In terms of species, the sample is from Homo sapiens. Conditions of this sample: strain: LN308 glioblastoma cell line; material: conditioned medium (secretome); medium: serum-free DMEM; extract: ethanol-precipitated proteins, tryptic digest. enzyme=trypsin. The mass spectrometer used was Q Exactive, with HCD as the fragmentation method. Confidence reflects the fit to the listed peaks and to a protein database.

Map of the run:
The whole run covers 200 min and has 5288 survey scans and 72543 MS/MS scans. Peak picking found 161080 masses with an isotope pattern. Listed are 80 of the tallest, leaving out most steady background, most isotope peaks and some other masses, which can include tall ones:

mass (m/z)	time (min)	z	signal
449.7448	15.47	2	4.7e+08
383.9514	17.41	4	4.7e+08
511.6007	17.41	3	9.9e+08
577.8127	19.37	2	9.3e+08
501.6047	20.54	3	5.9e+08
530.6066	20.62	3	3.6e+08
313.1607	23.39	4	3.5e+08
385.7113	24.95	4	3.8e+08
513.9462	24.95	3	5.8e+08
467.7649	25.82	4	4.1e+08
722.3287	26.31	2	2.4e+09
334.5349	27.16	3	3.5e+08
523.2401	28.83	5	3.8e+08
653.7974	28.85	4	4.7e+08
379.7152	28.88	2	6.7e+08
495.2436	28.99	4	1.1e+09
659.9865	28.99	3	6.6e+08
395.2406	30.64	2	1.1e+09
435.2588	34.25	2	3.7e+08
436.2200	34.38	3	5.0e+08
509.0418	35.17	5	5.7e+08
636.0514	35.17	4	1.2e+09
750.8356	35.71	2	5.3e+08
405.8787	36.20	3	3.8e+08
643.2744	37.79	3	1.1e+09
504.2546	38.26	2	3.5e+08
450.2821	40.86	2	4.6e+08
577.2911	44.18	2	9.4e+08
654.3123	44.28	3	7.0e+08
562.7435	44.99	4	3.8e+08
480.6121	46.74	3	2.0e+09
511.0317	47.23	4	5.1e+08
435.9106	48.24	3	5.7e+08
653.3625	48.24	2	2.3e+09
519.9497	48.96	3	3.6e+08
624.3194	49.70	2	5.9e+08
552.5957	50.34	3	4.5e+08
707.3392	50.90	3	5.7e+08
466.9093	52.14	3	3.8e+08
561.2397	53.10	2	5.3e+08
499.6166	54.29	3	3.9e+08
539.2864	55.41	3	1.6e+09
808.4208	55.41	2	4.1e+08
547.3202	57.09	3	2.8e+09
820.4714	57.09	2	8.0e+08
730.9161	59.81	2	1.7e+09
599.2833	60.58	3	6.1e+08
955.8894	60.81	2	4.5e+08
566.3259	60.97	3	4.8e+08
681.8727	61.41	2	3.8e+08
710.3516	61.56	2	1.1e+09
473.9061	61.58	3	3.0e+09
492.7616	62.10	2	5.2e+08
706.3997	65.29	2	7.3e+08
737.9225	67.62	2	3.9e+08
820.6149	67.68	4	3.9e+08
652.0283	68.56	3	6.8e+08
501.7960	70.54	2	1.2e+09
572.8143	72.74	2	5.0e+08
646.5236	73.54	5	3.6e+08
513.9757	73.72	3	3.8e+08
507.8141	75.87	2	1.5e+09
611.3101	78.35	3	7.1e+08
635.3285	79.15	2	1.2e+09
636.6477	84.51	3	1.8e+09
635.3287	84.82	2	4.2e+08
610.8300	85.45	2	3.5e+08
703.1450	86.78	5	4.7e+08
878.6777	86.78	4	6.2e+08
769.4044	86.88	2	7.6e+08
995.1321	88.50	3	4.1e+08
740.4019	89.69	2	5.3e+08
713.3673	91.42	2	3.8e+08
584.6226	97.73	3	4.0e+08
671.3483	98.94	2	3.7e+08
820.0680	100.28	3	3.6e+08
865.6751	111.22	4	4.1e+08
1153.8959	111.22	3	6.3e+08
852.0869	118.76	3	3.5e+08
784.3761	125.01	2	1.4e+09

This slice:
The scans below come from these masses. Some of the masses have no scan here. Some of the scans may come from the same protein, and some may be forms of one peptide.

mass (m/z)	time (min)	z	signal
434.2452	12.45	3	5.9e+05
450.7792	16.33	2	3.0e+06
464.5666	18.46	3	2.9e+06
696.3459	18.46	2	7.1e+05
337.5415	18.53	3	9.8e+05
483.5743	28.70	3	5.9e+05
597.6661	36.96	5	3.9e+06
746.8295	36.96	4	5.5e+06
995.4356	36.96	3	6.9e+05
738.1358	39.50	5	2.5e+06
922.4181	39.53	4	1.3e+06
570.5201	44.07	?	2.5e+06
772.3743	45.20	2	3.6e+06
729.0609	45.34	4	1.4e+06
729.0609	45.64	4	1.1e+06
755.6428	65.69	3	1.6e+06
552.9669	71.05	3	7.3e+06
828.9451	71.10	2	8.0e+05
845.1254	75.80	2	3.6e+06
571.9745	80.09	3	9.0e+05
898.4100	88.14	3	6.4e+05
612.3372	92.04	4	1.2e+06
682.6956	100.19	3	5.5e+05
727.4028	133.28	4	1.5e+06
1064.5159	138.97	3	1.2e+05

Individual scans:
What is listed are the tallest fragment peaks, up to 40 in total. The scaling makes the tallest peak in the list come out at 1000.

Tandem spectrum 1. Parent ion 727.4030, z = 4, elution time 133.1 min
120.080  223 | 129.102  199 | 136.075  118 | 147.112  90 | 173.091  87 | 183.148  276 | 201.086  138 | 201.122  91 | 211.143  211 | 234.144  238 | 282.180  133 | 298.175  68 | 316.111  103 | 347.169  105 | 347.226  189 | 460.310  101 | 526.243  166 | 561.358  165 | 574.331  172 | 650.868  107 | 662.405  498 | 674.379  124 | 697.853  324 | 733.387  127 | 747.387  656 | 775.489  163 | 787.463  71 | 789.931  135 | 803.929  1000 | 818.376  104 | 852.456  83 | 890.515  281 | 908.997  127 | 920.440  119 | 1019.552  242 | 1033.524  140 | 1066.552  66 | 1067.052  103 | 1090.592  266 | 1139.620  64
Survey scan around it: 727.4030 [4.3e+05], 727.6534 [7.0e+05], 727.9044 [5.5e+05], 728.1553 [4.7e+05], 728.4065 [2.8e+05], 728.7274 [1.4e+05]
Call: FAQKVPTAH[+57.0215]LEDVLPLAEDITTILSK, 60%; FAQKVPTAHLE[+57.0215]DVLPLAEDITTILSK, 5%
The peaks do not settle the modification site.
From: Vitamin D-binding protein (GC, Q3MHN5, Bos taurus), a common contaminant, if the peptide is right
Ion assignments (first sequence): 147.112 [y1+] | 234.144 [y2+] | 347.226 [y3+] | 460.310 [y4+] | 561.358 [y5+] | 662.405 [y6+] | 775.489 [y7+] | 890.515 [y8+] | 1019.552 [y9+] | 1090.592 [y10+] | 650.868 [y12++] | 347.169 [b3+] | 574.331 [b5+] | 697.853 [b12++] | 747.387 [b13++] | 803.929 [b14++] | 852.456 [b15++] | 908.997 [b16++] | 1066.552 [b19++] | 129.102 [y1-H2O+] | 173.091 [int TA] | 183.148 [int LP-CO] | 201.086 [int AE] | 201.122 [int LS] | 211.143 [int LP] | 282.180 [int PLA] | 298.175 [int VPT] | 316.111 [int AED] | 120.080 [F immonium] | 1067.052 [b19++ M+1]

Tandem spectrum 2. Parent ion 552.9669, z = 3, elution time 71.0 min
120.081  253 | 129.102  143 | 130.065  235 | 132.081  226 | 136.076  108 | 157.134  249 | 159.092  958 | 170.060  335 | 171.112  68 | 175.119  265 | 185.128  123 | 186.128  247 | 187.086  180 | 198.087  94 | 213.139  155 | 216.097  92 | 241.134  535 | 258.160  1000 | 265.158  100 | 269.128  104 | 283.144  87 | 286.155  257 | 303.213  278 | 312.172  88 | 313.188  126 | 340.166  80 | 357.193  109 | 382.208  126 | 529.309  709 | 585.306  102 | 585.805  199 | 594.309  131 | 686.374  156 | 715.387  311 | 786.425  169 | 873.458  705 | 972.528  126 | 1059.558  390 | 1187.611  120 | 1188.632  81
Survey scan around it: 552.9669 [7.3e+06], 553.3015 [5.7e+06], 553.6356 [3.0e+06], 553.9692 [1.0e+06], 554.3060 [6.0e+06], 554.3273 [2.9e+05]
Call: WVAIQSVSAWPEKR, 99%
From: Cytosolic non-specific dipeptidase (CNDP2, Q96KP4)
Ion assignments: 175.119 [y1+] | 303.213 [y2+] | 529.309 [y4+] | 265.158 [y4++] | 715.387 [y5+] | 786.425 [y6+] | 873.458 [y7+] | 972.528 [y8+] | 1059.558 [y9+] | 1187.611 [y10+] | 594.309 [y10++] | 686.374 [y12++] | 286.155 [b2+] | 357.193 [b3+] | 585.306 [y10-H2O++] | 258.160 [a2+] | 157.134 [int AI-CO] | 171.112 [int VA] | 185.128 [int AI] | 198.087 [int QS-H2O] | 216.097 [int QS] | 313.188 [int AIQ] | 159.092 [W immonium]

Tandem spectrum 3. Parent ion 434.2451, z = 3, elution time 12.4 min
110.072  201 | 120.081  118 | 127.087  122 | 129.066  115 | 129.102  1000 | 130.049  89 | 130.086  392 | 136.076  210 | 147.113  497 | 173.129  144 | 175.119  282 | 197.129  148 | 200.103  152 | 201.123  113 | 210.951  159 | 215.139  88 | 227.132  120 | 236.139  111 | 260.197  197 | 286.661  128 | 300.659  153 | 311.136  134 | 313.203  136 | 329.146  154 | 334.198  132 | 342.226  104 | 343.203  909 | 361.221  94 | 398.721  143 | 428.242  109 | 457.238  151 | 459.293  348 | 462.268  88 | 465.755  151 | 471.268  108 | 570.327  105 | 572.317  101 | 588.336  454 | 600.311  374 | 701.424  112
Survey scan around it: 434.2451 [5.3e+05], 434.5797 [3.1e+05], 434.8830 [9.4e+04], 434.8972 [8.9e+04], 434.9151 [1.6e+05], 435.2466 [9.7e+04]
Call: [+57.0215]-RKEEIEAQIK, 70%; RK[+57.0215]EEIEAQIK, 5%
The peaks do not settle the modification site.
From: 26S proteasome non-ATPase regulatory subunit 9 (PSMD9, O00233), if the peptide is right
Ion assignments (first sequence): 147.113 [y1+] | 260.197 [y2+] | 459.293 [y4+] | 588.336 [y5+] | 701.424 [y6+] | 342.226 [b2+] | 471.268 [b3+] | 236.139 [b3++] | 600.311 [b4+] | 300.659 [b4++] | 457.238 [b7++] | 129.102 [y1-H2O+] | 130.086 [y1-NH3+] | 570.327 [y5-H2O+] | 227.132 [b3-H2O++] | 572.317 [a4+] | 428.242 [precursor-H2O+++] | 311.136 [int EAQ-H2O] | 329.146 [int EAQ]

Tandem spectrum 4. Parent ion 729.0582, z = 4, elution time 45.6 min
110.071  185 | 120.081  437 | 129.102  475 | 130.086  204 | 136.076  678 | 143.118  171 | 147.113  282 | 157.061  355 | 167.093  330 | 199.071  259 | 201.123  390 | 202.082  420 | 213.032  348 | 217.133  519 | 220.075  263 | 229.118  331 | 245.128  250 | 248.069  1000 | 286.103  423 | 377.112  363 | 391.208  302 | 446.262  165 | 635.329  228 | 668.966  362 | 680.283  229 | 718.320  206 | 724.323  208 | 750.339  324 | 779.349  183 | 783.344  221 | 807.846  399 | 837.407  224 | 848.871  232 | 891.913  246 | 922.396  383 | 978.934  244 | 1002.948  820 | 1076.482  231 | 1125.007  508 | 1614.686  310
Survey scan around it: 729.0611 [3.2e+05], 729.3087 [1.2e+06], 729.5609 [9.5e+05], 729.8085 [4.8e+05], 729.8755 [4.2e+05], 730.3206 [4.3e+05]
Call: SC[+57.0215]ESNSPFPVH[+57.0215]PGTPEC[+57.0215]C[+57.0215]THEGLEK, 40%
From: Vitamin D-binding protein (GC, Q3MHN5, Bos taurus), a common contaminant, if the peptide is right
Ion assignments: 147.113 [y1+] | 446.262 [y4+] | 680.283 [y11++] | 1614.686 [y14+] | 807.846 [y14++] | 1002.948 [y17++] | 668.966 [y17+++] | 1076.482 [y18++] | 1125.007 [y19++] | 750.339 [y19+++] | 779.349 [y20+++] | 248.069 [b2+] | 377.112 [b3+] | 129.102 [y1-H2O+] | 130.086 [y1-NH3+] | 220.075 [a2+] | 202.082 [int SN] | 217.133 [int PF-CO] | 245.128 [int PF] | 391.208 [int PVH[+57.0215]] | 635.329 [int PFPVH[+57.0215]] | 110.071 [H immonium] | 120.081 [F immonium]

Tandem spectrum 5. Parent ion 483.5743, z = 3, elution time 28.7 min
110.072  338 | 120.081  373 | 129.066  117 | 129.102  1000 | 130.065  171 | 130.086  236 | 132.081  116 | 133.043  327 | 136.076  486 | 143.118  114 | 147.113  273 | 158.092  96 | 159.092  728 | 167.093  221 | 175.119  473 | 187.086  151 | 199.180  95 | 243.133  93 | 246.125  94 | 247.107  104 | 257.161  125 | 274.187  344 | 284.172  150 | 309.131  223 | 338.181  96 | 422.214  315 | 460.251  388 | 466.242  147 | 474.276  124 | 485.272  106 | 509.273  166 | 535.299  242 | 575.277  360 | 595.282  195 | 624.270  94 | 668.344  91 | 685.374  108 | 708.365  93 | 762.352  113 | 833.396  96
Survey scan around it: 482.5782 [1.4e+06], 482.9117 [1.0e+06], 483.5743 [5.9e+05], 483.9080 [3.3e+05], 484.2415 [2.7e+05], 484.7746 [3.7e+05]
Call: H[+57.0215]NIIC[+57.0215]LQNDHK, 35%; [+57.0215]-HNIIC[+57.0215]LQNDHK, 35%
The peaks do not settle the modification site.
From: 26S proteasome non-ATPase regulatory subunit 9 (PSMD9, O00233), if the peptide is right
Ion assignments (first sequence): 147.113 [y1+] | 284.172 [y2+] | 309.131 [b2+] | 422.214 [b3+] | 535.299 [b4+] | 129.102 [y1-H2O+] | 130.086 [y1-NH3+] | 624.270 [y5-NH3+] | 167.093 [a1+] | 110.072 [H immonium] | 133.043 [C(cam) immonium]

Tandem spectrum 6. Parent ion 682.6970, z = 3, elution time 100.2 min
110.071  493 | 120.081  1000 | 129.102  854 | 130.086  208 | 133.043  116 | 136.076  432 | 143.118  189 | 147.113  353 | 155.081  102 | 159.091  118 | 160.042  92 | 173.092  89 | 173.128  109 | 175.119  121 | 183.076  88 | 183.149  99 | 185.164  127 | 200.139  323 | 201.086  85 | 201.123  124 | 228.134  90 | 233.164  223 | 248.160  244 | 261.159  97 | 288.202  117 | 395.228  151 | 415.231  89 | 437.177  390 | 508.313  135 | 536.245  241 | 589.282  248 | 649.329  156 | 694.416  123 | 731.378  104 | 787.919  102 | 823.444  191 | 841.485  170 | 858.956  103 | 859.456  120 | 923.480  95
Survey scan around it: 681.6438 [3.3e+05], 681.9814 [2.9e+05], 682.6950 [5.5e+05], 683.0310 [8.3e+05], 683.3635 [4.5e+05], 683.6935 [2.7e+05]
Call: unidentified

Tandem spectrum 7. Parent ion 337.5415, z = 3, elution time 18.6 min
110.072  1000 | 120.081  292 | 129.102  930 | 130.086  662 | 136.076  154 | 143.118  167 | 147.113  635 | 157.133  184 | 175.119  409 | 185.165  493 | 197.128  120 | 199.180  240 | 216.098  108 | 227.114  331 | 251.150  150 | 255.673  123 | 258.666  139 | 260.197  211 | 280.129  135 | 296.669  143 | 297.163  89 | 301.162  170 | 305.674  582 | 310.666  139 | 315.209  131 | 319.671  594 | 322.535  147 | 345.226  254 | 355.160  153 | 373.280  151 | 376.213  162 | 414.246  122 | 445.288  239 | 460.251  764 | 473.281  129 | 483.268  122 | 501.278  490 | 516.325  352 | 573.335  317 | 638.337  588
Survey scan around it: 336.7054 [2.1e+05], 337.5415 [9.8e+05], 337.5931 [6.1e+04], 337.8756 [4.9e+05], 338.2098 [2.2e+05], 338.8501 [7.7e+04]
Call: [+57.0215]-SRLSHLIK, 60%
From: Vitamin D-binding protein (GC, Q3MHN5, Bos taurus), a common contaminant, if the peptide is right
Ion assignments: 147.113 [y1+] | 260.197 [y2+] | 373.280 [y3+] | 255.673 [y4++] | 301.162 [b2+] | 414.246 [b3+] | 501.278 [b4+] | 638.337 [b5+] | 319.671 [b5++] | 376.213 [b6++] | 129.102 [y1-H2O+] | 130.086 [y1-NH3+] | 483.268 [b4-H2O+] | 310.666 [b5-H2O++] | 473.281 [a4+] | 251.150 [int HL] | 110.072 [H immonium]

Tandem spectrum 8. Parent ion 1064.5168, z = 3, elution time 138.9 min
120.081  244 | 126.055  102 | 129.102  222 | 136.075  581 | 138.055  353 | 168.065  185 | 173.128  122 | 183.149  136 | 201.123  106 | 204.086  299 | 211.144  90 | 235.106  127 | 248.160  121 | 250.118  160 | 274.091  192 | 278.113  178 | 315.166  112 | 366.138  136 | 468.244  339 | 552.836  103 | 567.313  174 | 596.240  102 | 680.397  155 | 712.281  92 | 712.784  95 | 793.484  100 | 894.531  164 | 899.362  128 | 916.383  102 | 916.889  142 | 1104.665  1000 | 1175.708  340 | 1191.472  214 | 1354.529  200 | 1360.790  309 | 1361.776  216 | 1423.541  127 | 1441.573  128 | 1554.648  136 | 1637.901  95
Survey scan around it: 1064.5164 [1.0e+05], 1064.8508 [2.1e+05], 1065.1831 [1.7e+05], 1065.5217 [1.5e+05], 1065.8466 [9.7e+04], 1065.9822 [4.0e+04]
Call: DFADRFM[+15.9949]YEYSINYGQAPLTLLVGYTK, 99%
From: Vitamin D-binding protein (GC, Q3MHN5, Bos taurus), a common contaminant
Ion assignments: 248.160 [y2+] | 468.244 [y4+] | 567.313 [y5+] | 680.397 [y6+] | 793.484 [y7+] | 894.531 [y8+] | 1104.665 [y10+] | 552.836 [y10++] | 1175.708 [y11+] | 1360.790 [y13+] | 1637.901 [y15+] | 899.362 [b7+] | 1191.472 [b9+] | 596.240 [b9++] | 1354.529 [b10+] | 1441.573 [b11+] | 1554.648 [b12+] | 916.383 [b14++] | 129.102 [y1-H2O+] | 1423.541 [b11-H2O+] | 712.281 [b11-H2O++] | 712.784 [b11-NH3++] | 235.106 [a2+] | 173.128 [int SI-CO] | 183.149 [int PL-CO] | 201.123 [int SI] | 211.144 [int PL] | 250.118 [int NY-CO] | 278.113 [int NY] | 315.166 [int SIN] | 120.081 [F immonium] | 136.075 [Y immonium] | 916.889 [b14++ M+1]

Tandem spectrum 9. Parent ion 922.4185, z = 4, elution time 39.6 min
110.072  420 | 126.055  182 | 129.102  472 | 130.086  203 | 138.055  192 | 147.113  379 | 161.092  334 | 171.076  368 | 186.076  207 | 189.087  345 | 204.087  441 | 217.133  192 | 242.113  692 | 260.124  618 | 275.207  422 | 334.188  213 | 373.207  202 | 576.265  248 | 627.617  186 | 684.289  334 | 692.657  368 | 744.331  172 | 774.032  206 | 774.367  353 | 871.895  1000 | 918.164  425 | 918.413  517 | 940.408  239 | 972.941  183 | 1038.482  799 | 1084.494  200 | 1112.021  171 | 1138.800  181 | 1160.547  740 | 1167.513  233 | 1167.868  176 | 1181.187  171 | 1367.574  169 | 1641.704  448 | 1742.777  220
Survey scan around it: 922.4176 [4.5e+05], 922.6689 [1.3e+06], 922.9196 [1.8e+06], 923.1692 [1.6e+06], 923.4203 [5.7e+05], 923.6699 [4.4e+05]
Call: TSALSDKSC[+57.0215]ESNSPFPVHPGTPEC[+57.0215]C[+57.0215]THEGLEKK, 90%
From: Vitamin D-binding protein (GC, Q3MHN5, Bos taurus), a common contaminant
Ion assignments: 147.113 [y1+] | 275.207 [y2+] | 744.331 [y12++] | 1742.777 [y15+] | 871.895 [y15++] | 1038.482 [y18++] | 692.657 [y18+++] | 1112.021 [y19++] | 1160.547 [y20++] | 774.032 [y20+++] | 189.087 [b2+] | 260.124 [b3+] | 373.207 [b4+] | 1367.574 [b13+] | 684.289 [b13++] | 972.941 [b18++] | 129.102 [y1-H2O+] | 130.086 [y1-NH3+] | 171.076 [b2-H2O+] | 242.113 [b3-H2O+] | 161.092 [a2+] | 918.164 [precursor-NH3++++] | 334.188 [int PVH] | 110.072 [H immonium] | 774.367 [y20+++ M+1] | 918.413 [precursor-NH3++++ M+1]

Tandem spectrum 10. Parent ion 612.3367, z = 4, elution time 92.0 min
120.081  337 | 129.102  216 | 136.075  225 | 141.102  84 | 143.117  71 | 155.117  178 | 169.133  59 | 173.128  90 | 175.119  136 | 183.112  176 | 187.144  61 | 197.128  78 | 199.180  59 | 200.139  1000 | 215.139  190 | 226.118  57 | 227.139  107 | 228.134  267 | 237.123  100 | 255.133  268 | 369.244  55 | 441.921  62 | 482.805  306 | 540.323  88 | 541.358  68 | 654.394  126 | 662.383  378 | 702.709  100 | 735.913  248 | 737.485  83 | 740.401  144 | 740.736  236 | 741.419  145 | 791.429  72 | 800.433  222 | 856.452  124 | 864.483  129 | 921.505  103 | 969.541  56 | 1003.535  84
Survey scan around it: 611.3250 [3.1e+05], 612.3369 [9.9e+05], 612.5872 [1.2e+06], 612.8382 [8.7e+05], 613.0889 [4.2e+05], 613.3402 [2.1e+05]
Call: NILTYNKEFPFDVQPVPLRR, 99%
From: Axin interactor, dorsalization-associated protein (AIDA, Q96BJ3)
Ion assignments: 175.119 [y1+] | 541.358 [y4+] | 737.485 [y6+] | 369.244 [y6++] | 482.805 [y8++] | 540.323 [y9++] | 662.383 [y11++] | 441.921 [y11+++] | 735.913 [y12++] | 800.433 [y13++] | 864.483 [y14++] | 921.505 [y15++] | 702.709 [y17+++] | 740.401 [y18+++] | 228.134 [b2+] | 791.429 [y13-H2O++] | 200.139 [a2+] | 169.133 [int PV-CO] | 187.144 [int LT-CO] | 197.128 [int PV] | 215.139 [int LT] | 226.118 [int QP] | 120.081 [F immonium] | 136.075 [Y immonium] | 740.736 [y18+++ M+1]

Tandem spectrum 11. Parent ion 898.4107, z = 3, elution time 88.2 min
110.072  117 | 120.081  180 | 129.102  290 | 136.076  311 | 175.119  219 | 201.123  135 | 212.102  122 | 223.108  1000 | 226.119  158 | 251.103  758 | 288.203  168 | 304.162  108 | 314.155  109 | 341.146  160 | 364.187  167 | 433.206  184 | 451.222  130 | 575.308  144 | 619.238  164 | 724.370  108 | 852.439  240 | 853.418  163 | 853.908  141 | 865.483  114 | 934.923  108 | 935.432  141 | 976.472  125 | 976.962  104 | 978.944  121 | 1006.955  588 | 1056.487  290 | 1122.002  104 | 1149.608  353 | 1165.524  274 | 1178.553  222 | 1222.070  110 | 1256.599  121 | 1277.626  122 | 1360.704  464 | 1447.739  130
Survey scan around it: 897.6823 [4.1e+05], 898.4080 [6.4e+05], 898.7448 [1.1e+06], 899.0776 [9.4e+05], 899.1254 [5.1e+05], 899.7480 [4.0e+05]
Call: SYLSMVGSC[+57.0215]C[+57.0215]TSPNPTVC[+57.0215]FLKER, 99%
From: Vitamin D-binding protein (GC, Q3MHN5, Bos taurus), a common contaminant
Ion assignments: 175.119 [y1+] | 304.162 [y2+] | 852.439 [y6+] | 1149.608 [y9+] | 575.308 [y9++] | 1360.704 [y11+] | 1447.739 [y12+] | 724.370 [y12++] | 934.923 [y15++] | 1006.955 [y17++] | 1056.487 [y18++] | 1122.002 [y19++] | 1165.524 [y20++] | 1222.070 [y21++] | 251.103 [b2+] | 364.187 [b3+] | 451.222 [b4+] | 433.206 [b4-H2O+] | 223.108 [a2+] | 201.123 [int LS] | 212.102 [int PN] | 120.081 [F immonium] | 136.076 [Y immonium] | 935.432 [y15++ M+1]

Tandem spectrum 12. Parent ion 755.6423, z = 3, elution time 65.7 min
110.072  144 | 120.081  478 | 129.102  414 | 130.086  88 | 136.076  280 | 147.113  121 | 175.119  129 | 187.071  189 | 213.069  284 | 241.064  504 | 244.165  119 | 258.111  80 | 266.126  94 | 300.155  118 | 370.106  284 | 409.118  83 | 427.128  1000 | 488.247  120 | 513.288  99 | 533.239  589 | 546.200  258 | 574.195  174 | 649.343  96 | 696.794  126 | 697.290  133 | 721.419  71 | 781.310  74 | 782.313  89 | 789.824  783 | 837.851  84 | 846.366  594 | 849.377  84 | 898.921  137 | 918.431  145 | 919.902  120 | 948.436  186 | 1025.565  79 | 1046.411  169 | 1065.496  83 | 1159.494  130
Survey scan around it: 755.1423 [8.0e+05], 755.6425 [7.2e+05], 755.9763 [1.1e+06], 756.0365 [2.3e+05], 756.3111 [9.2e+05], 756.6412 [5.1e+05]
Call: C[+39.9949]PEGFLGEYC[+57.0215]QHRDPC[+57.0215]EK, 40%
From: Neurogenic locus notch homolog protein 2 (NOTCH2, Q04721) (or a close relative), if the peptide is right
Ion assignments: 147.113 [y1+] | 533.239 [y4+] | 696.794 [y10++] | 789.824 [y12++] | 846.366 [y13++] | 919.902 [y14++] | 241.064 [b2+] | 370.106 [b3+] | 427.128 [b4+] | 574.195 [b5+] | 129.102 [y1-H2O+] | 130.086 [y1-NH3+] | 781.310 [y12-NH3++] | 837.851 [y13-NH3++] | 409.118 [b4-H2O+] | 213.069 [a2+] | 546.200 [a5+] | 187.071 [int EG] | 266.126 [int QH] | 300.155 [int LGE] | 110.072 [H immonium] | 120.081 [F immonium] | 136.076 [Y immonium] | 697.290 [y10++ M+1]

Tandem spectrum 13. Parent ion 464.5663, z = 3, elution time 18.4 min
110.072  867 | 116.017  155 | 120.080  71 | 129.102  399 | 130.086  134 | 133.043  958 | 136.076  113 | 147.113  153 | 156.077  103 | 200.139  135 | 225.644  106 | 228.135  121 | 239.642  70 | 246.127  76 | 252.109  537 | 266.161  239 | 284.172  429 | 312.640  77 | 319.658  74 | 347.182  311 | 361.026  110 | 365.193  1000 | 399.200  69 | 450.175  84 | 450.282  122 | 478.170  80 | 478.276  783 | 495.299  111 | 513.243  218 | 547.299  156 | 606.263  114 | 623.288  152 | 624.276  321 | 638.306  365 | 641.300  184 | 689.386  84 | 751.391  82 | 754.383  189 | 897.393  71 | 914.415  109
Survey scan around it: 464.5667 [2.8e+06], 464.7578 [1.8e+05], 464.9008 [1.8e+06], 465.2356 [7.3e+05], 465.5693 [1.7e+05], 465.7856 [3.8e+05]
Call: HNIIC[+57.0215]LQNDHK, 99%
From: 26S proteasome non-ATPase regulatory subunit 9 (PSMD9, O00233)
Ion assignments: 147.113 [y1+] | 284.172 [y2+] | 399.200 [y3+] | 513.243 [y4+] | 641.300 [y5+] | 754.383 [y6+] | 914.415 [y7+] | 252.109 [b2+] | 365.193 [b3+] | 478.276 [b4+] | 239.642 [b4++] | 638.306 [b5+] | 319.658 [b5++] | 751.391 [b6+] | 623.288 [b10++] | 129.102 [y1-H2O+] | 130.086 [y1-NH3+] | 266.161 [y2-H2O+] | 624.276 [y5-NH3+] | 312.640 [y5-NH3++] | 897.393 [y7-NH3+] | 347.182 [b3-H2O+] | 450.282 [a4+] | 200.139 [int NI-CO] | 228.135 [int NI] | 110.072 [H immonium] | 133.043 [C(cam) immonium]

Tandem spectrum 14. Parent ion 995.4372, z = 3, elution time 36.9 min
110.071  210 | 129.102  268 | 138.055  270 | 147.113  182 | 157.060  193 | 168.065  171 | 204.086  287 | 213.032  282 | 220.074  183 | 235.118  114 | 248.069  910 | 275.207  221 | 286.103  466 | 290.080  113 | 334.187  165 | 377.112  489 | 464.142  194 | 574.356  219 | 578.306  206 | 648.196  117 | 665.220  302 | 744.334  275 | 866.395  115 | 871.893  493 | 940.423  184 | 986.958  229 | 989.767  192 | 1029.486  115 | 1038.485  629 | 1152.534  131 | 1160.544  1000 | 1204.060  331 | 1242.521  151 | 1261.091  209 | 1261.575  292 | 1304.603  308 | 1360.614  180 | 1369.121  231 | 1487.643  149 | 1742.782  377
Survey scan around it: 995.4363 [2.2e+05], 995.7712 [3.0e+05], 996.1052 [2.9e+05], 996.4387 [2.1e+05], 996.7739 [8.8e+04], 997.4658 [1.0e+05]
Relative to scan 9, the neutral mass is about 702.36 Da lighter. Shared peaks include that scan's y1+, y2+, y12++, y15+, y15++, y18++ and y20++. Moved by the same mass: that scan's b13+ to 665.220 (b6+ here).
Call: SC[+57.0215]ESNSPFPVHPGTPEC[+57.0215]C[+57.0215]THEGLEKK, 99%
From: Vitamin D-binding protein (GC, Q3MHN5, Bos taurus), a common contaminant
Ion assignments: 147.113 [y1+] | 275.207 [y2+] | 574.356 [y5+] | 1261.575 [y10+] | 744.334 [y12++] | 1742.782 [y15+] | 871.893 [y15++] | 940.423 [y16++] | 1038.485 [y18++] | 1160.544 [y20++] | 1204.060 [y21++] | 1261.091 [y22++] | 1304.603 [y23++] | 1369.121 [y24++] | 248.069 [b2+] | 377.112 [b3+] | 464.142 [b4+] | 665.220 [b6+] | 1242.521 [b11+] | 129.102 [y1-H2O+] | 1029.486 [y18-H2O++] | 1360.614 [y24-NH3++] | 648.196 [b6-NH3+] | 220.074 [a2+] | 989.767 [precursor-NH3+++] | 235.118 [int HP] | 290.080 [int C[+57.0215]E] | 334.187 [int PVH] | 578.306 [int PFPVH] | 110.071 [H immonium]

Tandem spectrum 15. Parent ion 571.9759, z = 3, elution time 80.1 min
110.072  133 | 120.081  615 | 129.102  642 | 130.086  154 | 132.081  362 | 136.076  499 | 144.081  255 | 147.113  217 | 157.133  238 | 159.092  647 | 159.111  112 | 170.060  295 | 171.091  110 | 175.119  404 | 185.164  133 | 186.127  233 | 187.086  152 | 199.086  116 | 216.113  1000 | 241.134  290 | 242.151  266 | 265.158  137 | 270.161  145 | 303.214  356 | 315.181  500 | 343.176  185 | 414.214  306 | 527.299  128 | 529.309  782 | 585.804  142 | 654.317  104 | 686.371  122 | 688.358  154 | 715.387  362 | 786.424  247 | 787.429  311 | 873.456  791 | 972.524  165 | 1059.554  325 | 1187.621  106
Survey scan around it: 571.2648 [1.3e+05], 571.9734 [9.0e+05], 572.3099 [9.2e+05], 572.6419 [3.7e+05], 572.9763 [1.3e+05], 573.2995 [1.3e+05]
Relative to scan 2, this peptide measures about 57.03 Da heavier. Shared peaks include that scan's y4++, y5+, y6+, y7+, y8+, y9+, y10+ and y12++. Shifted by that mass: scan 2's b2+ to 343.176, b3+ to 414.214.
Call: [+57.0215]-WVAIQSVSAWPEKR, 55%
From: Cytosolic non-specific dipeptidase (CNDP2, Q96KP4), if the peptide is right
Ion assignments: 175.119 [y1+] | 303.214 [y2+] | 529.309 [y4+] | 265.158 [y4++] | 715.387 [y5+] | 786.424 [y6+] | 873.456 [y7+] | 972.524 [y8+] | 1059.554 [y9+] | 1187.621 [y10+] | 686.371 [y12++] | 343.176 [b2+] | 414.214 [b3+] | 527.299 [b4+] | 585.804 [y10-NH3++] | 216.113 [a1+] | 315.181 [a2+] | 242.151 [int IQ] | 159.092 [W immonium]

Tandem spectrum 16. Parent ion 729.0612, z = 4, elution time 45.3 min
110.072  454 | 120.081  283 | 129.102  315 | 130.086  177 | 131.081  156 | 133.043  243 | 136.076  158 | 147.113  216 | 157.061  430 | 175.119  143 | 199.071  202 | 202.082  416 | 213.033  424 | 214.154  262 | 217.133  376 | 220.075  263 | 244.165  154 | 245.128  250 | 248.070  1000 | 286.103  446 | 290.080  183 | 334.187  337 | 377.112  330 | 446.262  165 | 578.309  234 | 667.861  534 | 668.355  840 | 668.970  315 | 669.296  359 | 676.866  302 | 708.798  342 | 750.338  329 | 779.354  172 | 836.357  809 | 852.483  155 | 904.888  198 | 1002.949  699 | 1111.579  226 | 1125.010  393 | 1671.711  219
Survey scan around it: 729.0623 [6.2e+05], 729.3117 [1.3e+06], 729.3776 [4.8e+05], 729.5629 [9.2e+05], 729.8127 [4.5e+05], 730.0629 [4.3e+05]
Call: SC[+57.0215]ESNSPFPVHPGTPEC[+57.0215]C[+57.0215]TH[+57.0215]EGLEK, 30%
From: Vitamin D-binding protein (GC, Q3MHN5, Bos taurus), a common contaminant, if the peptide is right
Ion assignments: 147.113 [y1+] | 446.262 [y4+] | 708.798 [y11++] | 1671.711 [y14+] | 836.357 [y14++] | 904.888 [y15++] | 1002.949 [y17++] | 668.970 [y17+++] | 1125.010 [y19++] | 750.338 [y19+++] | 779.354 [y20+++] | 248.070 [b2+] | 377.112 [b3+] | 129.102 [y1-H2O+] | 130.086 [y1-NH3+] | 220.075 [a2+] | 202.082 [int SN] | 217.133 [int PF-CO] | 245.128 [int PF] | 290.080 [int C[+57.0215]E] | 334.187 [int PVH] | 578.309 [int PFPVH] | 110.072 [H immonium] | 120.081 [F immonium] | 133.043 [C(cam) immonium]

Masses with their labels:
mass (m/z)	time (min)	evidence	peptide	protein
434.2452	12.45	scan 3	[+57.0215]-RKEEIEAQIK (uncertain)	PSMD9, if the peptide is right
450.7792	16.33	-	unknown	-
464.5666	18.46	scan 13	HNIIC[+57.0215]LQNDHK	PSMD9
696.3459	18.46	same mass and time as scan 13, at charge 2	HNIIC[+57.0215]LQNDHK	PSMD9
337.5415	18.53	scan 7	[+57.0215]-SRLSHLIK (uncertain)	GC of Bos taurus, a contaminant, if the peptide is right
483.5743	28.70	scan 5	H[+57.0215]NIIC[+57.0215]LQNDHK (only a guess)	PSMD9, if the peptide is right
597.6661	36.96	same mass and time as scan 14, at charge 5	SC[+57.0215]ESNSPFPVHPGTPEC[+57.0215]C[+57.0215]THEGLEKK	GC of Bos taurus, a contaminant
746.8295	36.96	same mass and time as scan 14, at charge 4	SC[+57.0215]ESNSPFPVHPGTPEC[+57.0215]C[+57.0215]THEGLEKK	GC of Bos taurus, a contaminant
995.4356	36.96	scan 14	SC[+57.0215]ESNSPFPVHPGTPEC[+57.0215]C[+57.0215]THEGLEKK	GC of Bos taurus, a contaminant
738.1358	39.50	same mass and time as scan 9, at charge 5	TSALSDKSC[+57.0215]ESNSPFPVHPGTPEC[+57.0215]C[+57.0215]THEGLEKK	GC of Bos taurus, a contaminant
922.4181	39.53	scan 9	TSALSDKSC[+57.0215]ESNSPFPVHPGTPEC[+57.0215]C[+57.0215]THEGLEKK	GC of Bos taurus, a contaminant
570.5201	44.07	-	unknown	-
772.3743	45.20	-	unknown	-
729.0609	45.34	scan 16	SC[+57.0215]ESNSPFPVHPGTPEC[+57.0215]C[+57.0215]TH[+57.0215]EGLEK (only a guess)	GC of Bos taurus, a contaminant, if the peptide is right
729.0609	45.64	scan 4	SC[+57.0215]ESNSPFPVH[+57.0215]PGTPEC[+57.0215]C[+57.0215]THEGLEK (only a guess)	GC of Bos taurus, a contaminant, if the peptide is right
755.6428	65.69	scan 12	C[+39.9949]PEGFLGEYC[+57.0215]QHRDPC[+57.0215]EK (only a guess)	NOTCH2 (or a close relative), if the peptide is right
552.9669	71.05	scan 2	WVAIQSVSAWPEKR	CNDP2
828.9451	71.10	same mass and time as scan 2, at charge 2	WVAIQSVSAWPEKR	CNDP2
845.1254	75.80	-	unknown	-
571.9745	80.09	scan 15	[+57.0215]-WVAIQSVSAWPEKR (uncertain)	CNDP2, if the peptide is right
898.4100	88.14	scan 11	SYLSMVGSC[+57.0215]C[+57.0215]TSPNPTVC[+57.0215]FLKER	GC of Bos taurus, a contaminant
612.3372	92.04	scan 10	NILTYNKEFPFDVQPVPLRR	AIDA
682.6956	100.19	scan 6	unknown	-
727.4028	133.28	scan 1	FAQKVPTAH[+57.0215]LEDVLPLAEDITTILSK (uncertain)	GC of Bos taurus, a contaminant, if the peptide is right
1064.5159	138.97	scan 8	DFADRFM[+15.9949]YEYSINYGQAPLTLLVGYTK	GC of Bos taurus, a contaminant

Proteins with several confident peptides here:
- Scans 8, 9, 11 and 14: 4 peptides of Vitamin D-binding protein (GC, Q3MHN5, Bos taurus), a common contaminant. These scans cover residues 88-120 and 154-203 of its 474 residues. Scans 1, 4, 7 and 16 may belong here too.